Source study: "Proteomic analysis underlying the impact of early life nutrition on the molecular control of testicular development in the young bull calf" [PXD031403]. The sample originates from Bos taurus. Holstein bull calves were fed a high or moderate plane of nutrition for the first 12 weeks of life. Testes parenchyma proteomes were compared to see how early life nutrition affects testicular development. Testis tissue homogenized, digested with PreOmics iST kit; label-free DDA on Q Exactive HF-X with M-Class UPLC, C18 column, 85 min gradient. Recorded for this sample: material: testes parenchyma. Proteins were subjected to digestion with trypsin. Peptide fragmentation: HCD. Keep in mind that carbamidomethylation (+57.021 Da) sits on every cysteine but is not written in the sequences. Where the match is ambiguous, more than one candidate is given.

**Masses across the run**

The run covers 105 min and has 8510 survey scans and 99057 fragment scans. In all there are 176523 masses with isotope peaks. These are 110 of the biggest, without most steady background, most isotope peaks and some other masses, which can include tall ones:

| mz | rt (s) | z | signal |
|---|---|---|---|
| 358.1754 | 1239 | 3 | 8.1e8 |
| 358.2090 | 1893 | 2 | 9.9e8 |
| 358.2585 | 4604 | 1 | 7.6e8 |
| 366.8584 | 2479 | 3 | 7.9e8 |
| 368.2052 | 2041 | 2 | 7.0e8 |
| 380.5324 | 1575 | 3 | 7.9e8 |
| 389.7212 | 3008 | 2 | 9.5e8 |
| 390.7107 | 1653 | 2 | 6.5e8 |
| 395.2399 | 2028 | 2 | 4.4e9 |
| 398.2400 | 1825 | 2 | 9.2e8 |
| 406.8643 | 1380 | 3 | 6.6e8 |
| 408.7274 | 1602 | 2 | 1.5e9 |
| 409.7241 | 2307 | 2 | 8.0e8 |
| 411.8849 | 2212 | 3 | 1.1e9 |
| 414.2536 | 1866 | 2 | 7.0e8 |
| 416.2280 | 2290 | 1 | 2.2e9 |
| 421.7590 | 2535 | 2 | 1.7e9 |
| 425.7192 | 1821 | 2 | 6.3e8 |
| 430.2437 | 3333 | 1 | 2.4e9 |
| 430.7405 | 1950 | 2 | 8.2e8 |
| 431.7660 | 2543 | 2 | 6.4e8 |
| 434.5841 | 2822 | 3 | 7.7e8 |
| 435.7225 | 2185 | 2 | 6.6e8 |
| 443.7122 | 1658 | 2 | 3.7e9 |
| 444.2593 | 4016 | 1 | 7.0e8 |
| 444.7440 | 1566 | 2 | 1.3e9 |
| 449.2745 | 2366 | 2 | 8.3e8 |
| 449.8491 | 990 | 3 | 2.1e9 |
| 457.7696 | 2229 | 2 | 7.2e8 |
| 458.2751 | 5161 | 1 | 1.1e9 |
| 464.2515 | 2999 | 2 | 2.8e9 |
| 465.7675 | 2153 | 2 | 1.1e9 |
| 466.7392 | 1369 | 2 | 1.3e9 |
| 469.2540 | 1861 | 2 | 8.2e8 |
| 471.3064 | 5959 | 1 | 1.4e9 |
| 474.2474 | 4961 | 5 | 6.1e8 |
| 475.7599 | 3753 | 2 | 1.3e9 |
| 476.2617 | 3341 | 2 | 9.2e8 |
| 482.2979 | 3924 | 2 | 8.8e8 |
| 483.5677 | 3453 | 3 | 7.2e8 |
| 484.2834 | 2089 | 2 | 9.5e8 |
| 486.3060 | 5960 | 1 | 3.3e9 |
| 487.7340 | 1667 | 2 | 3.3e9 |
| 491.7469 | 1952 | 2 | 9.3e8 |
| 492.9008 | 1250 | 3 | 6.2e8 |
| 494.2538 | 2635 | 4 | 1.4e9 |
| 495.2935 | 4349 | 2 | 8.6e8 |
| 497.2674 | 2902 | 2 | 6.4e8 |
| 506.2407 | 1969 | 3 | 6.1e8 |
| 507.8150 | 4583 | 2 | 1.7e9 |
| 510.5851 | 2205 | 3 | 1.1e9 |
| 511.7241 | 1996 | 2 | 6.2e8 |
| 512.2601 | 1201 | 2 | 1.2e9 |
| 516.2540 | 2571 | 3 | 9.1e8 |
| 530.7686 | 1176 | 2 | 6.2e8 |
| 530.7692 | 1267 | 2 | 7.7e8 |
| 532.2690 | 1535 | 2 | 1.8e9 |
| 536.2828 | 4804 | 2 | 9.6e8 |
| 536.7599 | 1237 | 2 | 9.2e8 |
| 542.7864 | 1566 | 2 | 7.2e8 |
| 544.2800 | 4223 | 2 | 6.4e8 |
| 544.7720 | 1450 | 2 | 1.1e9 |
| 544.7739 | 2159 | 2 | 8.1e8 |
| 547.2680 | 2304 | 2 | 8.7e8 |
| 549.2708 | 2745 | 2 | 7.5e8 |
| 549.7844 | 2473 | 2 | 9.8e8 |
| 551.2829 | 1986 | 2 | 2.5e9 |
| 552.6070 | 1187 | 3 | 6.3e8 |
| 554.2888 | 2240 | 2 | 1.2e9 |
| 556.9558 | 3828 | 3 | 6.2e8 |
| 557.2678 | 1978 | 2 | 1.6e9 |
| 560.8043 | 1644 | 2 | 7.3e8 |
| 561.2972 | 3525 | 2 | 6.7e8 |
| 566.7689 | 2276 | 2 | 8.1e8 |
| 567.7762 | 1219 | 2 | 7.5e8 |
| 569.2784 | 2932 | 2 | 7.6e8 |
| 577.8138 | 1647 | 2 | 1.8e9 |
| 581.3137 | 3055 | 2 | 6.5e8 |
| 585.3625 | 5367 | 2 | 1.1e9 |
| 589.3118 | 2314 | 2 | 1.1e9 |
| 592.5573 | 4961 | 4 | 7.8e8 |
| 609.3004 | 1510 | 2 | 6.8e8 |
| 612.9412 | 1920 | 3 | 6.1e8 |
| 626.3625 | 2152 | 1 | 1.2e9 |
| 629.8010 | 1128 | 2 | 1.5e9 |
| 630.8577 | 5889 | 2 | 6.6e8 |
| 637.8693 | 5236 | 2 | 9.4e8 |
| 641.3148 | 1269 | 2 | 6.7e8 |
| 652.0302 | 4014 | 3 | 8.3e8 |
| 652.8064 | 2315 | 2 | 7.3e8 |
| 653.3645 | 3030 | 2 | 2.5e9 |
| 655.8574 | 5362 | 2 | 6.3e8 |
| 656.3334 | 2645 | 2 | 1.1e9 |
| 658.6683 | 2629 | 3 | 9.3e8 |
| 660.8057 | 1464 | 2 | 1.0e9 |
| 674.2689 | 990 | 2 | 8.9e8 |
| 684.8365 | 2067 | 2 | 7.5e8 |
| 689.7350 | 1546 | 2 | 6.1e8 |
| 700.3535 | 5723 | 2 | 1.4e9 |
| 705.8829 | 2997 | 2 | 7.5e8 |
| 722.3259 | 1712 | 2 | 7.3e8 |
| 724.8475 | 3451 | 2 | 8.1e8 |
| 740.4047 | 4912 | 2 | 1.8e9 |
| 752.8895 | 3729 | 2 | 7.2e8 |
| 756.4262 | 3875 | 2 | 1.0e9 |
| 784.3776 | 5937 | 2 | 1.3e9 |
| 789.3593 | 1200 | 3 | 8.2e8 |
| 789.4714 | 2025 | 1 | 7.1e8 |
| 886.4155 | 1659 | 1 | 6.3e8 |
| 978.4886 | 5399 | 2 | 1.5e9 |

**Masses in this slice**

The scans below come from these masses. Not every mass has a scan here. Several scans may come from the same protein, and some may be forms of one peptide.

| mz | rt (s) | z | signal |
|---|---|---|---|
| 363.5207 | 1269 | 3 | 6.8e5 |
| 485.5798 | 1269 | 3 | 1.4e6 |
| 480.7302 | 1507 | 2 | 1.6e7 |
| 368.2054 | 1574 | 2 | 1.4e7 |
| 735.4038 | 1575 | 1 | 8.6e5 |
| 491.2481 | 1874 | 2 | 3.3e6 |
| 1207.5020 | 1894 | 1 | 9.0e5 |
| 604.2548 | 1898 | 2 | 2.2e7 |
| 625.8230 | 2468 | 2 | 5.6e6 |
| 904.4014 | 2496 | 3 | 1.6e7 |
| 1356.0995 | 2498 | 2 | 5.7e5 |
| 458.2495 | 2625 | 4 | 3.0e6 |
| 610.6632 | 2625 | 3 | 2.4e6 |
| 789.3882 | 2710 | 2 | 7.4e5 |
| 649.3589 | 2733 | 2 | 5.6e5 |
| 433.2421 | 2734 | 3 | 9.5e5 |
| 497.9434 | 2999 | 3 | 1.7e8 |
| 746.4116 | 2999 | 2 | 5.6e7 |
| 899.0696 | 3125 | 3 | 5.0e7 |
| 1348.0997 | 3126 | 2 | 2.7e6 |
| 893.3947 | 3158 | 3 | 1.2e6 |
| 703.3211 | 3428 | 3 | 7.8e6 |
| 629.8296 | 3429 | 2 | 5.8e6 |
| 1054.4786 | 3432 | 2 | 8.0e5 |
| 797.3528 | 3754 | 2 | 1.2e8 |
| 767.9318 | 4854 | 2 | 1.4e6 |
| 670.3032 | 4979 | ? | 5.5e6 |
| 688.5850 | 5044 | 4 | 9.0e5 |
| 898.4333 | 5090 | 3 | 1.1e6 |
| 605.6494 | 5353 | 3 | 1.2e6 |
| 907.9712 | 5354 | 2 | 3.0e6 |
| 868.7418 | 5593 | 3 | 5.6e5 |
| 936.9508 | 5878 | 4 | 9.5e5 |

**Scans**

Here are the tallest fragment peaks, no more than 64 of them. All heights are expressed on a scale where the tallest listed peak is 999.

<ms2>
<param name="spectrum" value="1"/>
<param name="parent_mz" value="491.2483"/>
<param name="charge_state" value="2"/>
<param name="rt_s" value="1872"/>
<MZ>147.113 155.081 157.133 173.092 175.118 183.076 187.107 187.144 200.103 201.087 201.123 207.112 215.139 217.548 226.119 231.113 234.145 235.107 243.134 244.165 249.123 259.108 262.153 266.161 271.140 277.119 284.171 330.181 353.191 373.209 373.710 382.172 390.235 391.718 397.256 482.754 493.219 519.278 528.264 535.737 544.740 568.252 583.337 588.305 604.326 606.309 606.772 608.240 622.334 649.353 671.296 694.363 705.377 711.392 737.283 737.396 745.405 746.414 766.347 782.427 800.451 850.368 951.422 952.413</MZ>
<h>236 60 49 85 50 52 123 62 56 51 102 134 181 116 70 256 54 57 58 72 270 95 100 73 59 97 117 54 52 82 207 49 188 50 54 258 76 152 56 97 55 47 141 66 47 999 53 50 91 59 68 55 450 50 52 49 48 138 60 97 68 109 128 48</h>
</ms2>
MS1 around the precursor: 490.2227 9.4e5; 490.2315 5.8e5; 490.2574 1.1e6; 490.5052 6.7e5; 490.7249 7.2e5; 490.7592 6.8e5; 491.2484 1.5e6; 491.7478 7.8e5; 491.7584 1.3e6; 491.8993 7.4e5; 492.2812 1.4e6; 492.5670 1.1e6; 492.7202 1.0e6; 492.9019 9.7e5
Peak identities: y1 (147.113); y4-NH3++ (187.107); a2 (249.123); b2-H2O (259.108); b2 (277.119); y7++ (353.191); y4-NH3 (373.209); y4 (390.235); y5 (519.278); y6 (606.309); y7 (705.377)
Candidate: EFVSESGVK
Match probability: 0.99
Likely interfering peptide: LEAAHTLEDCASR (3+), giving y1 (175.118); b2 (243.134); y2 (262.153); y4 (493.219); y6 (737.283); y7 (850.368); y8 (951.422)

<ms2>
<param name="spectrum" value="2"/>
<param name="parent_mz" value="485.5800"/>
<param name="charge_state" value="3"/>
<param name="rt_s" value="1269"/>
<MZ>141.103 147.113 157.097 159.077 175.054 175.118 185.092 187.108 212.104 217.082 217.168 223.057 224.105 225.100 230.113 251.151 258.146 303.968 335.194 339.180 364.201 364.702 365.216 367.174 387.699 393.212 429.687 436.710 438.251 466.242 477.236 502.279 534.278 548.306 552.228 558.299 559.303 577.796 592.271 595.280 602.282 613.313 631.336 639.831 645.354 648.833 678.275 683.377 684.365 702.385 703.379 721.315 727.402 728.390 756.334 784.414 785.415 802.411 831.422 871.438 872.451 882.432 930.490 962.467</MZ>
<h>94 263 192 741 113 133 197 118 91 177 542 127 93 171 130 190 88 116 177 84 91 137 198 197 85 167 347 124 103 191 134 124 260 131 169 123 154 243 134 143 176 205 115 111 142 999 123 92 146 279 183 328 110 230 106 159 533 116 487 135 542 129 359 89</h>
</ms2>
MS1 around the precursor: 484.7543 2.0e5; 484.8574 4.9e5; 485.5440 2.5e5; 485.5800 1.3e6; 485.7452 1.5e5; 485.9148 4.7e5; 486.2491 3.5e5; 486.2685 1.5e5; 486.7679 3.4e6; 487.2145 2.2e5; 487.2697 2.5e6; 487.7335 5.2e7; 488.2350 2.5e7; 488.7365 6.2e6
Peak identities: y1 (147.113); b2 (159.077); b3-H2O (212.104); b3 (230.113); y3 (335.194); int AASH (367.174); y11++ (534.278); y6 (548.306); y12++ (577.796); b14-H2O++ (595.280); y13++ (613.313); y14-H2O++ (639.831); y7 (645.354); y14++ (648.833); y8-H2O (684.365); y8 (702.385); y9 (831.422); y10 (930.490)
Candidate: SAAASHVEGPGGVSTK
Match probability: 0.99

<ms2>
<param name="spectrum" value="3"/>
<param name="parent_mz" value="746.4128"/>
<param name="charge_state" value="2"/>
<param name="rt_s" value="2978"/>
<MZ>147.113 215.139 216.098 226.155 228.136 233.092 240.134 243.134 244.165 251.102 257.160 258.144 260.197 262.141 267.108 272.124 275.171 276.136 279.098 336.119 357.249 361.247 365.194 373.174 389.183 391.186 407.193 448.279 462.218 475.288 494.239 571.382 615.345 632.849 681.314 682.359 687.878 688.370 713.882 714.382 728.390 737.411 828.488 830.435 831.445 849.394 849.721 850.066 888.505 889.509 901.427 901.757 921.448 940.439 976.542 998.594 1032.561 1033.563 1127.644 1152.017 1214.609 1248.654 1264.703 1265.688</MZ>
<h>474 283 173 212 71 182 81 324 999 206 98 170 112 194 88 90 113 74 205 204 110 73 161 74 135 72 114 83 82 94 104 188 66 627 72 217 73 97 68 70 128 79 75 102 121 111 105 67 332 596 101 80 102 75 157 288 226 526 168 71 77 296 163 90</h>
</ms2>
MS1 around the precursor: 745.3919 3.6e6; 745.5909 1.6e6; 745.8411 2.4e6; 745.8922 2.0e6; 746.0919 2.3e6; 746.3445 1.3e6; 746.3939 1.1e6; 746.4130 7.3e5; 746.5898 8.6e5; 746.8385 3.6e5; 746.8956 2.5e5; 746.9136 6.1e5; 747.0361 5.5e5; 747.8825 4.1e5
Peak identities: y1 (147.113); b2 (228.136); y2 (260.197); y3 (361.247); b3 (365.194); b4 (494.239); y5 (571.382); y11++ (632.849); y12-H2O++ (687.878); y12-NH3++ (688.370); precursor-H2O++ (737.411); y7 (828.488); b8 (921.448); y9 (998.594); y10 (1127.644); b11-H2O (1214.609); y11 (1264.703)
Candidate: VQHEGLQEPLTLK
Match probability: 0.99

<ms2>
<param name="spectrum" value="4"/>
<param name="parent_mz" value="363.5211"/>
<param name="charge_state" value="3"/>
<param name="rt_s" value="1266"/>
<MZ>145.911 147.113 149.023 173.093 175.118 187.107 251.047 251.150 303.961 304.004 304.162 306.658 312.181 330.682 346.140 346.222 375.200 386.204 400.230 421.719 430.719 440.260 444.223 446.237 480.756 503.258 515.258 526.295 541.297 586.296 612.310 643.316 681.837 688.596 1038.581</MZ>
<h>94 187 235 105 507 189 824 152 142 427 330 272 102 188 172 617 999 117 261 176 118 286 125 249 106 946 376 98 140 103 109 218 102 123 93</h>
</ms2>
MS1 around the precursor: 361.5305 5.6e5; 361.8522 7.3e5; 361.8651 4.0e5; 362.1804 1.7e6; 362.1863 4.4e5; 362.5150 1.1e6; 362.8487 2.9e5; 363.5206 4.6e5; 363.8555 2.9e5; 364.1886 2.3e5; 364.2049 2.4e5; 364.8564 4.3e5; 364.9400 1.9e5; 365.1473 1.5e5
Peak identities: y1 (175.118); y2 (304.162); y3 (375.200); b3 (444.223); y4 (446.237); y5 (503.258); b4 (515.258); b5 (586.296); b6 (643.316)
Candidate: KWEAAGAAER
Match probability: 0.99

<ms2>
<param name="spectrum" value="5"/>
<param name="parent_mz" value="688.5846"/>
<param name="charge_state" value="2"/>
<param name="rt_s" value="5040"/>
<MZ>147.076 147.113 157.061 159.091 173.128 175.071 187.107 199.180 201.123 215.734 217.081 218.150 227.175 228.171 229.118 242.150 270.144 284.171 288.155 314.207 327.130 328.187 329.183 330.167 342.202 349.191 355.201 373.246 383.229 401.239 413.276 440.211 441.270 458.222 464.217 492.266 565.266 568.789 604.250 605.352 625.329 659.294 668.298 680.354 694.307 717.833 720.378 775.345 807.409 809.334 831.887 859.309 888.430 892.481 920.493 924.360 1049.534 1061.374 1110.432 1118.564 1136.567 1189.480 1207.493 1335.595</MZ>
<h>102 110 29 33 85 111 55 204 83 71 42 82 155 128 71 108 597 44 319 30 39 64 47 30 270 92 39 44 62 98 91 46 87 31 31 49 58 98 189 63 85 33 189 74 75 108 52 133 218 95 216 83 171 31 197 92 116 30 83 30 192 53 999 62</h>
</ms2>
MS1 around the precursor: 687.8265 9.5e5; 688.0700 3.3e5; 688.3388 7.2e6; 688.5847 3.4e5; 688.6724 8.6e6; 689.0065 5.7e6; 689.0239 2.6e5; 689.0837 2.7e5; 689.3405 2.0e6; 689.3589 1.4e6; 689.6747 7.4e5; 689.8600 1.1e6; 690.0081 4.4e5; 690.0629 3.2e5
Peak identities: no ion series assigned
Candidate: unidentified
Some peaks fit a peptide that may have been co-isolated: SSILLDVKPWDDETDMAK (3+), giving y1 (147.113); b2 (175.071); y2 (218.150); b3 (288.155); y3 (349.191); b4 (401.239); y4 (464.217); y5 (565.266); y6 (694.307); y7 (809.334); y8 (924.360); y10 (1207.493); y11 (1335.595)

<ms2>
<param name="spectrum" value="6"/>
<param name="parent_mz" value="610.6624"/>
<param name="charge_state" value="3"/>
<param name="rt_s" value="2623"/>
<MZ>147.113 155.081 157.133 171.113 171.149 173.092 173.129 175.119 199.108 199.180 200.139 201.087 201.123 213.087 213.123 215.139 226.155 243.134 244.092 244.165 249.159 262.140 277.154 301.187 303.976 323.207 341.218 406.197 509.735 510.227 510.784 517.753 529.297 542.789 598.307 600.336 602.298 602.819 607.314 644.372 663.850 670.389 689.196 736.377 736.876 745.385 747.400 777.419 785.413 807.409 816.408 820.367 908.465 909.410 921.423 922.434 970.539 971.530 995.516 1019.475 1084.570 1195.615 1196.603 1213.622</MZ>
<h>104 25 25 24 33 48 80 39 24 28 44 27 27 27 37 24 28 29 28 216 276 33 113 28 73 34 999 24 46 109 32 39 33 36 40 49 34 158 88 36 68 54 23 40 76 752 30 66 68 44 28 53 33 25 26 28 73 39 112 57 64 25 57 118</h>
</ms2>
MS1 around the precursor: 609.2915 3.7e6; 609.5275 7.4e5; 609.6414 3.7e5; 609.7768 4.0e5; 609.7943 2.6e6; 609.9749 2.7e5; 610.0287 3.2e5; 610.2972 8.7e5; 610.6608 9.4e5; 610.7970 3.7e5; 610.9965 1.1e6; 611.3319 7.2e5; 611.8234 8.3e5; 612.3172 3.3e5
Peak identities: y1 (147.113); y3++ (171.113); int DP (213.087); int TL (215.139); y2-H2O (226.155); int LE (243.134); int EN (244.092); y2 (244.165); a2 (249.159); b2 (277.154); y3-H2O (323.207); y3 (341.218); b3 (406.197); b13-H2O++ (736.377); b13-NH3++ (736.876); b13++ (745.385); y14++ (777.419); b8 (921.423); b8 isotope (922.434)
Candidate: YLENGKDTLLRADPPK
Match probability: 0.99

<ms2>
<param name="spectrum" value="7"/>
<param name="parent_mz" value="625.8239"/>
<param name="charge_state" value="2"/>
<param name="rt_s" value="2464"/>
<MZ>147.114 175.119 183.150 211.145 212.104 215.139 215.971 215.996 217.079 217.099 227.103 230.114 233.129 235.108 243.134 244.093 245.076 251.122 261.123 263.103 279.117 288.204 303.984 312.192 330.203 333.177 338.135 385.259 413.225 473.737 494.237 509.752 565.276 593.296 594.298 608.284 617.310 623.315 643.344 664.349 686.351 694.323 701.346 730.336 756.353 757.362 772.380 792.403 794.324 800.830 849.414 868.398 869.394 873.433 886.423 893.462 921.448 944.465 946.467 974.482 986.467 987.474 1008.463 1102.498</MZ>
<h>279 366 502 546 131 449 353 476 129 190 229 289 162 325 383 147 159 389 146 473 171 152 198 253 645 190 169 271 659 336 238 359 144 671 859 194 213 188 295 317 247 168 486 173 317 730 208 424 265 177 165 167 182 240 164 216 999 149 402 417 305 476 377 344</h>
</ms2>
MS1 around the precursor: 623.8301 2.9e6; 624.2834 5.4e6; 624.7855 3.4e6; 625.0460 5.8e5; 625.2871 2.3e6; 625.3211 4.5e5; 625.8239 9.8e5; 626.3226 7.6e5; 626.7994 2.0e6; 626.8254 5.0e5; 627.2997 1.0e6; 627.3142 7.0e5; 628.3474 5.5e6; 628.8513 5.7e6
Against scan 3, the neutral mass is about 241.18 Da lighter. The peaks in common include scan 3's b4 and b8. Shifted by that mass: scan 3's y5 to 330.203 (y3 here).
Peak identities: y2-H2O (215.139); y3-H2O (312.192); y3 (330.203); b4 (494.237); b9++ (509.752); precursor-NH3++ (617.310); b6 (664.349); b7 (792.403); b8 (921.448)
Candidate: VQHEGLQEPLT
Match probability: 0.99

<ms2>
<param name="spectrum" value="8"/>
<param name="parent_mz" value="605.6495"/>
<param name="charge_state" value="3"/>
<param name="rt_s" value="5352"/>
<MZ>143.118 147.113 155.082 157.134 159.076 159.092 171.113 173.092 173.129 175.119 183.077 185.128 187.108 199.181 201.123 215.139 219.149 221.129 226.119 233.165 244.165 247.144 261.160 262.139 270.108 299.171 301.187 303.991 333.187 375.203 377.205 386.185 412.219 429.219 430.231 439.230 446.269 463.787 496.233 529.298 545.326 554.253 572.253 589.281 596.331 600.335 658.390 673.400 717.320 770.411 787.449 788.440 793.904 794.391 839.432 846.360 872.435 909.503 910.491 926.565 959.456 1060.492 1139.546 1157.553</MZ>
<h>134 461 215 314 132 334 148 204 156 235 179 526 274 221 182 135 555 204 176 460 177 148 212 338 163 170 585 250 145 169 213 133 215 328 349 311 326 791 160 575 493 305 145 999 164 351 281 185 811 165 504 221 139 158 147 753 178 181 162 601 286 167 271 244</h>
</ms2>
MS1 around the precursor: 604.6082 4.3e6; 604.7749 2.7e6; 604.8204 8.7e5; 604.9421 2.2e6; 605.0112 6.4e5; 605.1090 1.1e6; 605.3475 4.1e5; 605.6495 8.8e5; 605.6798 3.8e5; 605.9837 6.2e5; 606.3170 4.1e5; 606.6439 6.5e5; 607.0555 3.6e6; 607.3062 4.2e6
Peak identities: y1 (175.119); a2 (219.149); b2 (247.144); int VQA (299.171); b3 (375.203); b4-NH3 (429.219); y3 (439.230); y4 (554.253); b6 (658.390); y5 (717.320); y6 (846.360); y7 (959.456); y8 (1060.492); y9-H2O (1139.546); y9 (1157.553)
Candidate: FVQAVIPTIEYDYTR
Match probability: 0.99

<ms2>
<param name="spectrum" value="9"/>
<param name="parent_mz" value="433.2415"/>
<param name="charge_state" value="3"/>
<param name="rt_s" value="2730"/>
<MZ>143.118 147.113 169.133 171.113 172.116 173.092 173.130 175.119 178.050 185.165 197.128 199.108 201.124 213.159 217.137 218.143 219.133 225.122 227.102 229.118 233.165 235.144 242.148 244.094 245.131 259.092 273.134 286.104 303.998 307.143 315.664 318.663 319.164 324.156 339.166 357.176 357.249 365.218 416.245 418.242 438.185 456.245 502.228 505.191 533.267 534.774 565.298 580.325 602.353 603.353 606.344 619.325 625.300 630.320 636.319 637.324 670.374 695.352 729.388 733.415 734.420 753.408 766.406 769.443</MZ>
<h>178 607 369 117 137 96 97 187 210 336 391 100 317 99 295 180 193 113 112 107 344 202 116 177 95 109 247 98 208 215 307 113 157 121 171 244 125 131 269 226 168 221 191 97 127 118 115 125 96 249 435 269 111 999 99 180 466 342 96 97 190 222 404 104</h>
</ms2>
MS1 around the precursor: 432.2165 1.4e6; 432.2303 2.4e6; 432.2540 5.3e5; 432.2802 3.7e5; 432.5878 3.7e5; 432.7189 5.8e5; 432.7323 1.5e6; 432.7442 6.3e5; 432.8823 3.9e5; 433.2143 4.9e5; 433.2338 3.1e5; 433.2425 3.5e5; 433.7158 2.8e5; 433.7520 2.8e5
Peak identities: y1 (147.113); a2 (185.165); b2 (213.159); y5++ (315.664); int LQD (357.176); y3 (418.242); b4 (456.245); y4 (533.267); y9-NH3++ (534.774); y5 (630.320); y6 (729.388)
Candidate: VLQDLVPDDRK
Match probability: 0.99

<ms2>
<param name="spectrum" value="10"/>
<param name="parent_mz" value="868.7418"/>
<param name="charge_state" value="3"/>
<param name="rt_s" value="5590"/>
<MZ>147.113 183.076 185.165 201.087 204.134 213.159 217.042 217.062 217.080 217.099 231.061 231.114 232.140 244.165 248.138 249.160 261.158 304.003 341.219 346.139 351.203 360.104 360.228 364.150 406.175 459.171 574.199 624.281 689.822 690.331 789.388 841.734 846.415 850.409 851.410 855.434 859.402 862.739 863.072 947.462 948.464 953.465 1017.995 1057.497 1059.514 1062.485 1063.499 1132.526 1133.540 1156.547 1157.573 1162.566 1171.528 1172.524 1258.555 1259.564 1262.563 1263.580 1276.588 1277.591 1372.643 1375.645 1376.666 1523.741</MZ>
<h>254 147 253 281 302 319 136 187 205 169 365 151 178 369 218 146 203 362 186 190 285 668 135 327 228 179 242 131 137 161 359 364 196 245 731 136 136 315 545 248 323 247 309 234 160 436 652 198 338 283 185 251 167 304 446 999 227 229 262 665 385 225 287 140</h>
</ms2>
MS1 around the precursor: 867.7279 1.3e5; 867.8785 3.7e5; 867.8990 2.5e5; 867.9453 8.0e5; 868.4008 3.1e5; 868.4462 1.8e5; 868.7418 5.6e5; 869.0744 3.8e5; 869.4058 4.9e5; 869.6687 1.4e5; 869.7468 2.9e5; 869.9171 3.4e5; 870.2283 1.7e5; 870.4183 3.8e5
Peak identities: y1 (147.113); y2 (244.165); a2 (248.138); b3-NH3 (406.175); y15++ (846.415); precursor-H2O+++ (862.739); precursor-NH3+++ (863.072); y17++ (953.465); y18++ (1017.995); b18-H2O++ (1057.497); y9 (1059.514); y10 (1156.547); b20-NH3++ (1172.524); y11-NH3 (1276.588)
Candidate: QFFM[+15.9949]EDVVLADHPDIFNPDNPK
Match probability: 0.90

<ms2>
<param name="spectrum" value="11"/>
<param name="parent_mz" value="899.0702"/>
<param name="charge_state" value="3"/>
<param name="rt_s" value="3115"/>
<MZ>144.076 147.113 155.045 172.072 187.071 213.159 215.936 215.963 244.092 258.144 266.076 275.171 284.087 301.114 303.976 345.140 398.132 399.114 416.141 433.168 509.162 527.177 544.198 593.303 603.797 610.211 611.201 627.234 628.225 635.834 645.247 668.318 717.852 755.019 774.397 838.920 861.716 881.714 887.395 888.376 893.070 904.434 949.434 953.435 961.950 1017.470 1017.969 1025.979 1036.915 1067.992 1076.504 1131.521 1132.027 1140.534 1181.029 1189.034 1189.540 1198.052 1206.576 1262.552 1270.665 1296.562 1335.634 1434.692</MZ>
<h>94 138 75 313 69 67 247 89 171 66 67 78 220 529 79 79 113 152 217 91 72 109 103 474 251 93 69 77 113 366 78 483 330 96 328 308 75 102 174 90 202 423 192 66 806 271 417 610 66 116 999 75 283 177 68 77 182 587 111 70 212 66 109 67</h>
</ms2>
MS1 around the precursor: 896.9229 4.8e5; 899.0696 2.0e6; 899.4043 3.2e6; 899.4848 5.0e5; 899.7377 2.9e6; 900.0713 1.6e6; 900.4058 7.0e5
Peak identities: a2 (144.076); y1 (147.113); b2-NH3 (155.045); b2 (172.072); int GE (187.071); int LV (213.159); int DQ (244.092); y2-NH3 (258.144); y2 (275.171); b3-NH3 (284.087); b3 (301.114); int DQT (345.140); b4-H2O (398.132); b4-NH3 (399.114); b4 (416.141); b5-NH3 (527.177); b5 (544.198); y5 (593.303); y11++ (603.797); b6-H2O (627.234); b6-NH3 (628.225); b6 (645.247); y12++ (668.318); y13++ (717.852); y14++ (774.397); y15++ (838.920); precursor-H2O+++ (893.070); y16++ (904.434); y9 (949.434); y17-NH3++ (953.435); y17++ (961.950); y18-NH3++ (1017.470); y18-NH3++ isotope (1017.969); y18++ (1025.979); y19-NH3++ (1067.992); y19++ (1076.504); y20-H2O++ (1131.521); y20-NH3++ (1132.027); y20++ (1140.534); y21-H2O++ (1189.034); y21-H2O++ isotope (1189.540); y21++ (1198.052); y11 (1206.576); y22++ (1262.552); y12 (1335.634); y13 (1434.692)
Candidate: NGEDQTQDMELVETRPSGDGNFQK
Match probability: 0.99

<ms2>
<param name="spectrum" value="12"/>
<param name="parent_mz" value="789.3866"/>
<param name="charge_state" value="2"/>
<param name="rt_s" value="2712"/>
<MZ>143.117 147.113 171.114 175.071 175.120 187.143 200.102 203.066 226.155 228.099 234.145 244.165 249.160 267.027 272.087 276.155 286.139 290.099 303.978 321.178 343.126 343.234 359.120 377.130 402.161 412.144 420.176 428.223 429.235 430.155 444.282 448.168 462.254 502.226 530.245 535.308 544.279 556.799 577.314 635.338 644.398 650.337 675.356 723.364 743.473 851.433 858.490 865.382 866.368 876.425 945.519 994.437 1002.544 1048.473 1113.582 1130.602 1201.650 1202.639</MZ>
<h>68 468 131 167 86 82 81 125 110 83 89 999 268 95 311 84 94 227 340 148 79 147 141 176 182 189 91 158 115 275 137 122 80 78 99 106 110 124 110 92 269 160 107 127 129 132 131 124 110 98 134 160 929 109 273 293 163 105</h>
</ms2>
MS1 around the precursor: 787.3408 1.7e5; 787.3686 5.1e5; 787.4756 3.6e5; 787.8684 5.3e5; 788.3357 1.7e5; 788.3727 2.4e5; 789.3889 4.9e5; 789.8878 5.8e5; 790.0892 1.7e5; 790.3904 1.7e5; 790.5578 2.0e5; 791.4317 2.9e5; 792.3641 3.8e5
Peak identities: y1 (147.113); b2 (175.071); int AQ (200.102); int SD (203.066); y2-H2O (226.155); y2 (244.165); b3-H2O (272.087); b3 (290.099); y3 (343.234); b4-H2O (359.120); b4 (377.130); int DSAQ (402.161); a5 (420.176); b5-H2O (430.155); y4 (444.282); b5 (448.168); y11-H2O++ (556.799); y6 (644.398); y7 (743.473); y8 (858.490); y9 (945.519); y10 (1002.544); y11-NH3 (1113.582); y11 (1130.602); y12 (1201.650)
Candidate: SSDSAQGSDVSLTVPK
Match probability: 0.99

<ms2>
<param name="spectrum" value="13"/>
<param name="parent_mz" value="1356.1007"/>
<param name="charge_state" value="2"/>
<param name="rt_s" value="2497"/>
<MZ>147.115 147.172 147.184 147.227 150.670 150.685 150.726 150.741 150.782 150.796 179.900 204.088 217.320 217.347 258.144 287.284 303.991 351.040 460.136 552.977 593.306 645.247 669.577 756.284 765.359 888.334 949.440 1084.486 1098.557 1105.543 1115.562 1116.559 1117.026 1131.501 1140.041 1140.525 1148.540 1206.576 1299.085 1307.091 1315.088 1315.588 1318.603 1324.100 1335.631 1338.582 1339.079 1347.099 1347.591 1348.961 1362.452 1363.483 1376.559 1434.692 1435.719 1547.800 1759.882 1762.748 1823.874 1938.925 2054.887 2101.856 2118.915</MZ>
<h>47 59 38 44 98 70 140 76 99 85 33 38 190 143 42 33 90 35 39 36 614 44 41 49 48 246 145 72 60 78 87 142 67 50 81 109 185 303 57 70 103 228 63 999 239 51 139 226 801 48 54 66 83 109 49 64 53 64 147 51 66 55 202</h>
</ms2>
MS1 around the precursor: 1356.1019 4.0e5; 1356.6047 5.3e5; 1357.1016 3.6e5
Relative to scan 11, this peptide measures about 16.00 Da heavier. Shared peaks include scan 11's b6, y1, y5, y9, y11, y12 and y13. Shifted by that mass, divided by the ion's charge: that scan's y19++ to 1084.486, y20++ to 1148.540.
Peak identities: y1 (147.115); y2-NH3 (258.144); y5 (593.306); b6 (645.247); b7-NH3 (756.284); y7 (765.359); b8 (888.334); y9 (949.440); y19++ (1084.486); y10 (1105.543); y20++ (1148.540); y11 (1206.576); y23++ (1299.085); y12-NH3 (1318.603); precursor-CH4SO++ (1324.100); y12 (1335.631); precursor-H2O++ (1347.099); precursor-NH3++ (1347.591); b12 (1376.559); y13 (1434.692); y14 (1547.800); b15 (1762.748); y16 (1823.874); b19-CH4SO (2054.887); b19-NH3 (2101.856); b19 (2118.915)
Candidate: NGEDQTQDM[+15.9949]ELVETRPSGDGNFQK
Match probability: 0.99

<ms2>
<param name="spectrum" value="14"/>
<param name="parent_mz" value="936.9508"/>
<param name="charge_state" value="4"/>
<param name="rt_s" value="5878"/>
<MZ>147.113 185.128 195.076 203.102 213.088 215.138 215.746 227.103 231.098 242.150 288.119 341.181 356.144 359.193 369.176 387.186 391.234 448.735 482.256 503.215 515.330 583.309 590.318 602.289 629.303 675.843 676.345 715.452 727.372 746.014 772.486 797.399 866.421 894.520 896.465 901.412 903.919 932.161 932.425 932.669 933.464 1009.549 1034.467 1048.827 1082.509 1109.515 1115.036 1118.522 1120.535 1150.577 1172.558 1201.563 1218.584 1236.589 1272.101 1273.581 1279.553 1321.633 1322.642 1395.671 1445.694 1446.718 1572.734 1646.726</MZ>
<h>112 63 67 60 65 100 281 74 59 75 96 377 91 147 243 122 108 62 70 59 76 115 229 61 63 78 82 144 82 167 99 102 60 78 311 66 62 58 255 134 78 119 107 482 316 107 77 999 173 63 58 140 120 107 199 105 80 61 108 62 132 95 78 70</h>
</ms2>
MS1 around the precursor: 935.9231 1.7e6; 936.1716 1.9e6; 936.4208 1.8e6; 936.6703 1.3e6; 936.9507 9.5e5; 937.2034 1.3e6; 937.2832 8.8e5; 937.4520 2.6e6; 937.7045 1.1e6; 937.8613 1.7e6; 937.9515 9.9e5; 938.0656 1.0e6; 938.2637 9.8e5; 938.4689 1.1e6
Peak identities: y1 (147.113); a2 (203.102); b2-H2O (213.088); b2 (231.098); int VAA (242.150); b3 (288.119); int PEE (356.144); a4 (359.193); b4-H2O (369.176); b4 (387.186); int PEEF (503.215); b6-H2O (583.309); y8 (933.464); y27+++ (1048.827); y28+++ (1082.509); y18++ (1115.036); y19++ (1172.558); y21++ (1236.589); y22++ (1272.101); y23++ (1321.633); y12 (1445.694); y27++ (1572.734)
Candidate: ETGVITPEEFVAAGDHLVHHCPTWQWATGEELK
Match probability: 0.90

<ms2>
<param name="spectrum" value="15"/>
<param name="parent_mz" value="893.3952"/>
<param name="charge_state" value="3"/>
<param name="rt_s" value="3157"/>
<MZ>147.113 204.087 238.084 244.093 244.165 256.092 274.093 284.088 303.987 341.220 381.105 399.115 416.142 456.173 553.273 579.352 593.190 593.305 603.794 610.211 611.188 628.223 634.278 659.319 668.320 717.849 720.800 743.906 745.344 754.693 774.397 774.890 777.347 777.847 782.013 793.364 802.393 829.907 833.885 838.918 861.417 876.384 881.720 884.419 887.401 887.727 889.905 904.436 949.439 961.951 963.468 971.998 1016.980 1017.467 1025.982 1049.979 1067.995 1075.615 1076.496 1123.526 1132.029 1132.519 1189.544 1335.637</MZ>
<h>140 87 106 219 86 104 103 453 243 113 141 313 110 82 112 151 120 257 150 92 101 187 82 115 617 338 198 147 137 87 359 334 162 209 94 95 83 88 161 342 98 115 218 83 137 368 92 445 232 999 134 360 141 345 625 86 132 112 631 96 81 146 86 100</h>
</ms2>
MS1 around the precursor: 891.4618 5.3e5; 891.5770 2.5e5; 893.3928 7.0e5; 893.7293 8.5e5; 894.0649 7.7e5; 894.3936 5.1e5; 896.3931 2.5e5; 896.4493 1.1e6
Compared with scan 11, this peptide measures about 17.03 Da lighter. The peaks in common include that scan's y12++, y13++, y14++, y15++, y16++, y17++, y18++ and y19++. Moved by the same mass: that scan's b3 to 284.088, b4 to 399.115, b6 to 628.223.
Peak identities: y1 (147.113); int DQ (244.093); a3 (256.092); b3 (284.088); b4-H2O (381.105); b4 (399.115); y10++ (553.273); y5 (593.305); y11++ (603.794); b6-H2O (610.211); b6 (628.223); y12-H2O++ (659.319); y12++ (668.320); y13++ (717.849); y14++ (774.397); y15-H2O++ (829.907); y15++ (838.918); precursor-NH3+++ (887.727); y16++ (904.436); y9 (949.439); y17++ (961.951); y18-H2O++ (1016.980); y18-NH3++ (1017.467); y18++ (1025.982); y19-NH3++ (1067.995); y19++ (1076.496); y20-NH3++ (1132.029); y12 (1335.637)
Candidate: N[-17.0265]GEDQTQDMELVETRPSGDGNFQK
Match probability: 0.65
Competing matches: NGEDQ[-17.0265]TQDMELVETRPSGDGNFQK, 0.05; something unlisted, 0.30
Too few site-determining ions to place the modification firmly.

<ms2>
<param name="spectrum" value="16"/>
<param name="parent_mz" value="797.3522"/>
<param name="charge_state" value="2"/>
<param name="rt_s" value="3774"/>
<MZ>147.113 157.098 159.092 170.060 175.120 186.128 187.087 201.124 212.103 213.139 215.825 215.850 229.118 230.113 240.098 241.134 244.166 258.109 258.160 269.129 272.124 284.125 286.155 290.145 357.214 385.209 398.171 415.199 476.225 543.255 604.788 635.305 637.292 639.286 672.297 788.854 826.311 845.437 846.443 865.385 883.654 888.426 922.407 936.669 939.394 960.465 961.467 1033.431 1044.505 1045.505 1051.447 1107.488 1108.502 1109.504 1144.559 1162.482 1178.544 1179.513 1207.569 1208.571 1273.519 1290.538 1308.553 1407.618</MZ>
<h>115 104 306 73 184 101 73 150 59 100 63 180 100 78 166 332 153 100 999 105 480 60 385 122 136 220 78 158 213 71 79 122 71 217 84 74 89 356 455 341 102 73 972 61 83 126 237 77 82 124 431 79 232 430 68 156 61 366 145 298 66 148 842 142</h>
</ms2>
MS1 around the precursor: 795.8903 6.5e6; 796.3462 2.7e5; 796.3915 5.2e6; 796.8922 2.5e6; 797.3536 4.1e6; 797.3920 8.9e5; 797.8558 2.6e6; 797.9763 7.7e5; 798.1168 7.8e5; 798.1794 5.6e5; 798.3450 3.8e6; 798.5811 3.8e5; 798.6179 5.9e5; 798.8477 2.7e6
Peak identities: imm(W) (159.092); y1 (175.120); int VE-CO (201.124); int VE (229.118); int EQ-CO (230.113); int EQ-H2O (240.098); int EQ (258.109); a2 (258.160); int EGP (284.125); b2 (286.155); y2 (290.145); b3 (415.199); y3 (476.225); b4 (543.255); y4 (639.286); b5 (672.297); y6 (865.385); y7 (922.407); y8-H2O (1033.431); y8 (1051.447); y9-NH3 (1162.482); y9 (1179.513); y10-H2O (1290.538); y10 (1308.553); y11 (1407.618)
Candidate: WVEQEGPEYWDR
Match probability: 0.99
Likely interfering peptide: GVDIVM[+15.9949]DPLGGSDTAK (2+), giving y1 (147.113); b2 (157.098); b3 (272.124); b4 (385.209); y9 (845.437); y10 (960.465)

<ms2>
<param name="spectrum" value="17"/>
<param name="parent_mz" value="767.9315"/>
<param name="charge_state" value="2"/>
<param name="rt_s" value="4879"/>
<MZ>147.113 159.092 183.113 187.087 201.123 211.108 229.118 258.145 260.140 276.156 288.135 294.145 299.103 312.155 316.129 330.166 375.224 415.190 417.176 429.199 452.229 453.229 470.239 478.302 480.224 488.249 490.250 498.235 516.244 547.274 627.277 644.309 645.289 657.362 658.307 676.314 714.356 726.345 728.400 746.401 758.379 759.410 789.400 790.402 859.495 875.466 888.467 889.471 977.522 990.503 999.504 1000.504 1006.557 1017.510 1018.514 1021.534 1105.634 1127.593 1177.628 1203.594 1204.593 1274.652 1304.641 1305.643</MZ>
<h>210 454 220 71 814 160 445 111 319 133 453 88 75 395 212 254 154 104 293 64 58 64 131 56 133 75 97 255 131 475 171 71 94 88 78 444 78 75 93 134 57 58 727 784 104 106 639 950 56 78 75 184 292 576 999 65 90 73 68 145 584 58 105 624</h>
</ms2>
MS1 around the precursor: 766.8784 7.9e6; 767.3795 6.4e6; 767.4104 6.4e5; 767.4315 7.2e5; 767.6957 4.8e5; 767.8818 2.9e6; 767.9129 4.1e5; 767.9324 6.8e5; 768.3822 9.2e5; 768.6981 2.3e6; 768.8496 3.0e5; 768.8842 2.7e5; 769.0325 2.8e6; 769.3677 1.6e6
Peak identities: no ion series assigned
Candidate: unidentified
Some peaks fit a peptide that may have been co-isolated: EVTWEVLEGDVEK (2+), giving y1 (147.113); b2 (229.118); y2 (276.156); b3 (330.166); y3 (375.224); y4 (490.250); b4 (516.244); y5 (547.274); b5 (645.289); y6 (676.314); y7 (789.400); y8 (888.467); y9 (1017.510); y10 (1203.594); y11 (1304.641)

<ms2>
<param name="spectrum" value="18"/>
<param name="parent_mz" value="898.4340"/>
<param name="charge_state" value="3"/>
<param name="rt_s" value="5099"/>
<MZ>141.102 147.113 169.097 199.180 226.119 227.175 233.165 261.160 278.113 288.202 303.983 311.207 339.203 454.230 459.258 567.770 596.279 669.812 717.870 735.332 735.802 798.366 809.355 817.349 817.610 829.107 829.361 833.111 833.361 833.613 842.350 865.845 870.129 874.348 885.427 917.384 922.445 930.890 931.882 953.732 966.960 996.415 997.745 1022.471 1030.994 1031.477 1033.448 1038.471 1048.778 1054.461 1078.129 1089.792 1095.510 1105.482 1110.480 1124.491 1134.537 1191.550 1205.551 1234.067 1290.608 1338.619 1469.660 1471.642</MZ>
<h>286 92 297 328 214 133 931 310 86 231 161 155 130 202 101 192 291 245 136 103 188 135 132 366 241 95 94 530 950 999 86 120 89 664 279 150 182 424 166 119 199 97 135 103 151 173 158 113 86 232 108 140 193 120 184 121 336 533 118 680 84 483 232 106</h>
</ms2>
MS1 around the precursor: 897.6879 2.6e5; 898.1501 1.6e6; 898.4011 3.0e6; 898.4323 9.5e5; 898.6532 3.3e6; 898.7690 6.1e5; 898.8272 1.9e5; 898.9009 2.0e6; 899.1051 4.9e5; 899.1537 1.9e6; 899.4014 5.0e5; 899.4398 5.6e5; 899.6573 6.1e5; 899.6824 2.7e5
Peak identities: a2 (199.180); b2 (227.175); y2 (288.202); y12++ (717.870); y15++ (885.427); y16++ (966.960); y17-NH3++ (1022.471); y17++ (1030.994); y18++ (1095.510); y20++ (1205.551); y21++ (1234.067); y22++ (1290.608)
Candidate: LLGGYEQYGYDGRDYIALNEDLR
Match probability: 0.90

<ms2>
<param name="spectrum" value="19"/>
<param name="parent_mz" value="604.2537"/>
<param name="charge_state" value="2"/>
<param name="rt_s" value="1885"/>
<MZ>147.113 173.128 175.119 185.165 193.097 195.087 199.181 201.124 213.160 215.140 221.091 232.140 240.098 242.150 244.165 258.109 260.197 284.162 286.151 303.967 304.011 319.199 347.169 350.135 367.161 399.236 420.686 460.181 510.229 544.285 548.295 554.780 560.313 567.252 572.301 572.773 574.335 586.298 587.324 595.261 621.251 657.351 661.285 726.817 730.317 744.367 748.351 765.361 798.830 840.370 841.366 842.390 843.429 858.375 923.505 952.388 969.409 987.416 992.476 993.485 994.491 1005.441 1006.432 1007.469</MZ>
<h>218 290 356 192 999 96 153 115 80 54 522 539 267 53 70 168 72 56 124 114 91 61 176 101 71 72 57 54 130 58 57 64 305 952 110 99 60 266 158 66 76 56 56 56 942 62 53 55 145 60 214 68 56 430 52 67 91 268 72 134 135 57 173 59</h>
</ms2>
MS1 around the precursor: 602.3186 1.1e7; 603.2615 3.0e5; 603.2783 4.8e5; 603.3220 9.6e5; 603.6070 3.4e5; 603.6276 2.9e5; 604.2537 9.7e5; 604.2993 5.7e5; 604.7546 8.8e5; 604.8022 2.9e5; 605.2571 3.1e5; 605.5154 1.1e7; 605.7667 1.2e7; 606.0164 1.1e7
Peak identities: y1 (175.119); a2 (193.097); b2 (221.091); y2 (232.140); int EQ-H2O (240.098); int EQ (258.109); y3 (347.169); b3 (350.135); y7-H2O++ (420.686); b4-H2O (460.181); y4 (510.229); y5 (567.252); y6 (730.317); y7-H2O (840.370); y7 (858.375); y8-H2O (969.409); y8 (987.416)
Candidate: GYEQYGYDGR
Match probability: 0.99

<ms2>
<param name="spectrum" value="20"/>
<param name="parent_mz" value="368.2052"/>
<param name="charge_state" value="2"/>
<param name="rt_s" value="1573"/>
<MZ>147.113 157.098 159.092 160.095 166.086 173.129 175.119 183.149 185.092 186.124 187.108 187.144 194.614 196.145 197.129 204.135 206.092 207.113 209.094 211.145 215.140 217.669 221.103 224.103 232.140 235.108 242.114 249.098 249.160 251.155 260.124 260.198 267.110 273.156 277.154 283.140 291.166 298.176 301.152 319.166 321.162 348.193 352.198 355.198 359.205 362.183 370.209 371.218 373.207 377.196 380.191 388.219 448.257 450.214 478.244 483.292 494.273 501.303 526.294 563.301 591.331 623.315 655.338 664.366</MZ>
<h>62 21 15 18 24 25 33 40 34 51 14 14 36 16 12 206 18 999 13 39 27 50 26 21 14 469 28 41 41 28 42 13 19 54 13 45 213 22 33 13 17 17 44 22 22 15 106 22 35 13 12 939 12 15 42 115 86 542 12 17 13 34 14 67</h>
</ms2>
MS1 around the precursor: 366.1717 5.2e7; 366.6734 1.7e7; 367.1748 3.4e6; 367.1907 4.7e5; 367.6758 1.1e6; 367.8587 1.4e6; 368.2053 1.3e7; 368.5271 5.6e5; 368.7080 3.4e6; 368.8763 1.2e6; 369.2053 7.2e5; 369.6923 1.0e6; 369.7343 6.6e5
Peak identities: y1 (147.113); int PS-CO (157.098); int LP-CO (183.149); int PS (185.092); y2-H2O (186.124); y2-NH3 (187.108); y4++ (194.614); y2 (204.135); a2 (207.113); int LP (211.145); int PSG-H2O (224.103); b2 (235.108); int PSG (242.114); int YL-CO (249.160); y5++ (251.155); y3-H2O (273.156); int YL (277.154); y3 (291.166); int LPS (298.176); b3 (348.193); int LPSG (355.198); y4-H2O (370.209); y4 (388.219); y5-H2O (483.292); y5 (501.303); y6 (664.366)
Candidate: AYLPSGK
Match probability: 0.99

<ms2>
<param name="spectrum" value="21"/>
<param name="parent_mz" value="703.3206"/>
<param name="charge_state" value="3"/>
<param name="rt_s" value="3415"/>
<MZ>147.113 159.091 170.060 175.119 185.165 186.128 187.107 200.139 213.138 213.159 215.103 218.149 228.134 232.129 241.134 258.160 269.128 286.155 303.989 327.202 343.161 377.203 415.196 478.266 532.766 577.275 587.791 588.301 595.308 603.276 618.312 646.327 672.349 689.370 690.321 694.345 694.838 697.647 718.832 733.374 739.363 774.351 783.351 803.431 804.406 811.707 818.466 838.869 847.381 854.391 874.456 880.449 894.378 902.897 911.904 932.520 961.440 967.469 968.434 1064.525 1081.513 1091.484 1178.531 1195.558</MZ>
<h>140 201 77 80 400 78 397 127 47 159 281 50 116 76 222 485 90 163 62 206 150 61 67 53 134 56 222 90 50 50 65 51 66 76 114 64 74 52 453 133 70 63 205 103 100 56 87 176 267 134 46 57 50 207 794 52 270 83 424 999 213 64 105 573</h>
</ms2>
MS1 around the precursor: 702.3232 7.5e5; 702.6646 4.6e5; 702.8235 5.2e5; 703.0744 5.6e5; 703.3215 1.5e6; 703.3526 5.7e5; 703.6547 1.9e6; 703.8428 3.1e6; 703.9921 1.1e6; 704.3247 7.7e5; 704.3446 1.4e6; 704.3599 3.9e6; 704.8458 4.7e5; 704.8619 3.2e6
Against scan 16, this peptide measures about 514.25 Da heavier. Shared peaks include that scan's b2, b3 and y1.
Peak identities: imm(W) (159.091); y1 (175.119); a2 (258.160); b2 (286.155); b3 (415.196); y8++ (577.275); y5-NH3 (672.349); y5 (689.370); y10++ (690.321); precursor-NH3+++ (697.647); y11++ (718.832); y12-H2O++ (774.351); y12++ (783.351); y13-NH3++ (838.869); y13++ (847.381); y14-H2O++ (902.897); y14++ (911.904); y15++ (961.440)
Candidate: WVEQEGPEYWDRETQR
Match probability: 0.99

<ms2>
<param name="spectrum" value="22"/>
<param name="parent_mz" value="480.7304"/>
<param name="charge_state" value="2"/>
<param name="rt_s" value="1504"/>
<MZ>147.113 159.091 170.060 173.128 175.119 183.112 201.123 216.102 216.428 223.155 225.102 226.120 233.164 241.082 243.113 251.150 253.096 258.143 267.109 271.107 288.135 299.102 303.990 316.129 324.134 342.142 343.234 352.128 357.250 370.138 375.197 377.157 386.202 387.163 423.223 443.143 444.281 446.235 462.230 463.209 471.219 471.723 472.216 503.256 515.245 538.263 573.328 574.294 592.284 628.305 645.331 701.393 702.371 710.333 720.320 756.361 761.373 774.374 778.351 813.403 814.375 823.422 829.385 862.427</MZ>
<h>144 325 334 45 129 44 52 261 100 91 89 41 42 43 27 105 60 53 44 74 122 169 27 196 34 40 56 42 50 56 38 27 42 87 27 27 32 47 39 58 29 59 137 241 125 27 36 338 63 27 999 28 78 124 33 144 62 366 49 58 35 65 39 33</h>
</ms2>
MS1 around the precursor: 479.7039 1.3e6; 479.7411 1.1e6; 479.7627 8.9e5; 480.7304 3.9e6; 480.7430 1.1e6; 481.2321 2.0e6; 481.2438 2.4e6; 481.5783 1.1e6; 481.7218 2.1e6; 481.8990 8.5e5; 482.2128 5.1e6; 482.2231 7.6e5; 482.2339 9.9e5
Compared with scan 4, the neutral mass is about 128.10 Da lighter. Shared peaks include that scan's y1, y3, y4 and y5. Shifted by that mass: that scan's b3 to 316.129 (b2 here), b4 to 387.163 (b3 here).
Peak identities: imm(W) (159.091); y1 (175.119); a2 (288.135); b2 (316.129); y3 (375.197); b3 (387.163); y4 (446.235); precursor-H2O++ (471.723); precursor-NH3++ (472.216); y5 (503.256); y6 (574.294); y7-NH3 (628.305); y7 (645.331); y8-H2O (756.361); y8 (774.374)
Candidate: WEAAGAAER
Match probability: 0.99
Likely interfering peptide: HLTGEFEK (2+), giving y1 (147.113); b2 (251.150); y3 (423.223); b5 (538.263); y6 (710.333); b7 (814.375); y7 (823.422)

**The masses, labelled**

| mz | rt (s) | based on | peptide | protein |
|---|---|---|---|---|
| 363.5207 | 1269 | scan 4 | KWEAAGAAER | D18.2 |
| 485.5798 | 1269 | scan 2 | SAAASHVEGPGGVSTK | ZNF512 |
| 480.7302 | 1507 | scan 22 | WEAAGAAER | D18.2 |
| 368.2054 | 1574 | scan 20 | AYLPSGK | ATG3 |
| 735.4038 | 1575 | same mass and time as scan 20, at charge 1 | AYLPSGK | ATG3 |
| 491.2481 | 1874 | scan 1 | EFVSESGVK | ZNF512 |
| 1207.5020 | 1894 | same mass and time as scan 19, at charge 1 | GYEQYGYDGR | D18.2 |
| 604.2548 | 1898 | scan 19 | GYEQYGYDGR | D18.2 |
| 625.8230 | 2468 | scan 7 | VQHEGLQEPLT | D18.2 |
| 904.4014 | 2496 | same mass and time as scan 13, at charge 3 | NGEDQTQDM[+15.9949]ELVETRPSGDGNFQK | D18.2 |
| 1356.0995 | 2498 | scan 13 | NGEDQTQDM[+15.9949]ELVETRPSGDGNFQK | D18.2 |
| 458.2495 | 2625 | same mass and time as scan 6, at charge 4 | YLENGKDTLLRADPPK | D18.2 |
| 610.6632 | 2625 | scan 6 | YLENGKDTLLRADPPK | D18.2 |
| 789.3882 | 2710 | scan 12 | SSDSAQGSDVSLTVPK | D18.2 |
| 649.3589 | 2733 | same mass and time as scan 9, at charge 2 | VLQDLVPDDRK | ZNF512 |
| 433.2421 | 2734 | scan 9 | VLQDLVPDDRK | ZNF512 |
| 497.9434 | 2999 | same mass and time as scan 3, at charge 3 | VQHEGLQEPLTLK | D18.2 |
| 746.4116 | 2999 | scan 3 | VQHEGLQEPLTLK | D18.2 |
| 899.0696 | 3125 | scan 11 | NGEDQTQDMELVETRPSGDGNFQK | D18.2 |
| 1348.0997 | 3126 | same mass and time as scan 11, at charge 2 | NGEDQTQDMELVETRPSGDGNFQK | D18.2 |
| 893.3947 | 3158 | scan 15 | N[-17.0265]GEDQTQDMELVETRPSGDGNFQK (uncertain) | D18.2, if the peptide is right |
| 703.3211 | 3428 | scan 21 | WVEQEGPEYWDRETQR | D18.2 |
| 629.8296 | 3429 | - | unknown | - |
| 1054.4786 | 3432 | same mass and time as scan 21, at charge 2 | WVEQEGPEYWDRETQR | D18.2 |
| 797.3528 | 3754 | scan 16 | WVEQEGPEYWDR | D18.2 |
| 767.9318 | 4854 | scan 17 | unknown | - |
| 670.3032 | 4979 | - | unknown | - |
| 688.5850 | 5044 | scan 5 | unknown | - |
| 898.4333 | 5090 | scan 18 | LLGGYEQYGYDGRDYIALNEDLR | D18.2 |
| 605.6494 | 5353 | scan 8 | FVQAVIPTIEYDYTR | ATG3 |
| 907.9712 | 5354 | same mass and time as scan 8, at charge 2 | FVQAVIPTIEYDYTR | ATG3 |
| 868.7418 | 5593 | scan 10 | QFFM[+15.9949]EDVVLADHPDIFNPDNPK | MRE11 |
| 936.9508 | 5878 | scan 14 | ETGVITPEEFVAAGDHLVHHCPTWQWATGEELK | ATG3 |

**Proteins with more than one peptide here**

- Scans 1, 2 and 9: 3 peptides of Zinc finger protein 512 (ZNF512, A4FV61). These scans cover residues 85-100, 367-377 and 448-456 of its 567 residues.
- Scans 3, 4, 6, 7, 11, 12, 13, 16, 18, 19, 21 and 22: 11 peptides of MHC class I molecule (D18.2, Q95394). These scans cover residues 75-90, 133-155, 170-179, 195-210, 244-267, 285-297 and 347-362 of its 363 residues. Scan 15 may belong here too.
- Scans 8, 14 and 20: 3 peptides of Ubiquitin-like-conjugating enzyme ATG3 (ATG3, Q0VCL3). These scans cover residues 30-62, 65-71 and 296-310 of its 314 residues.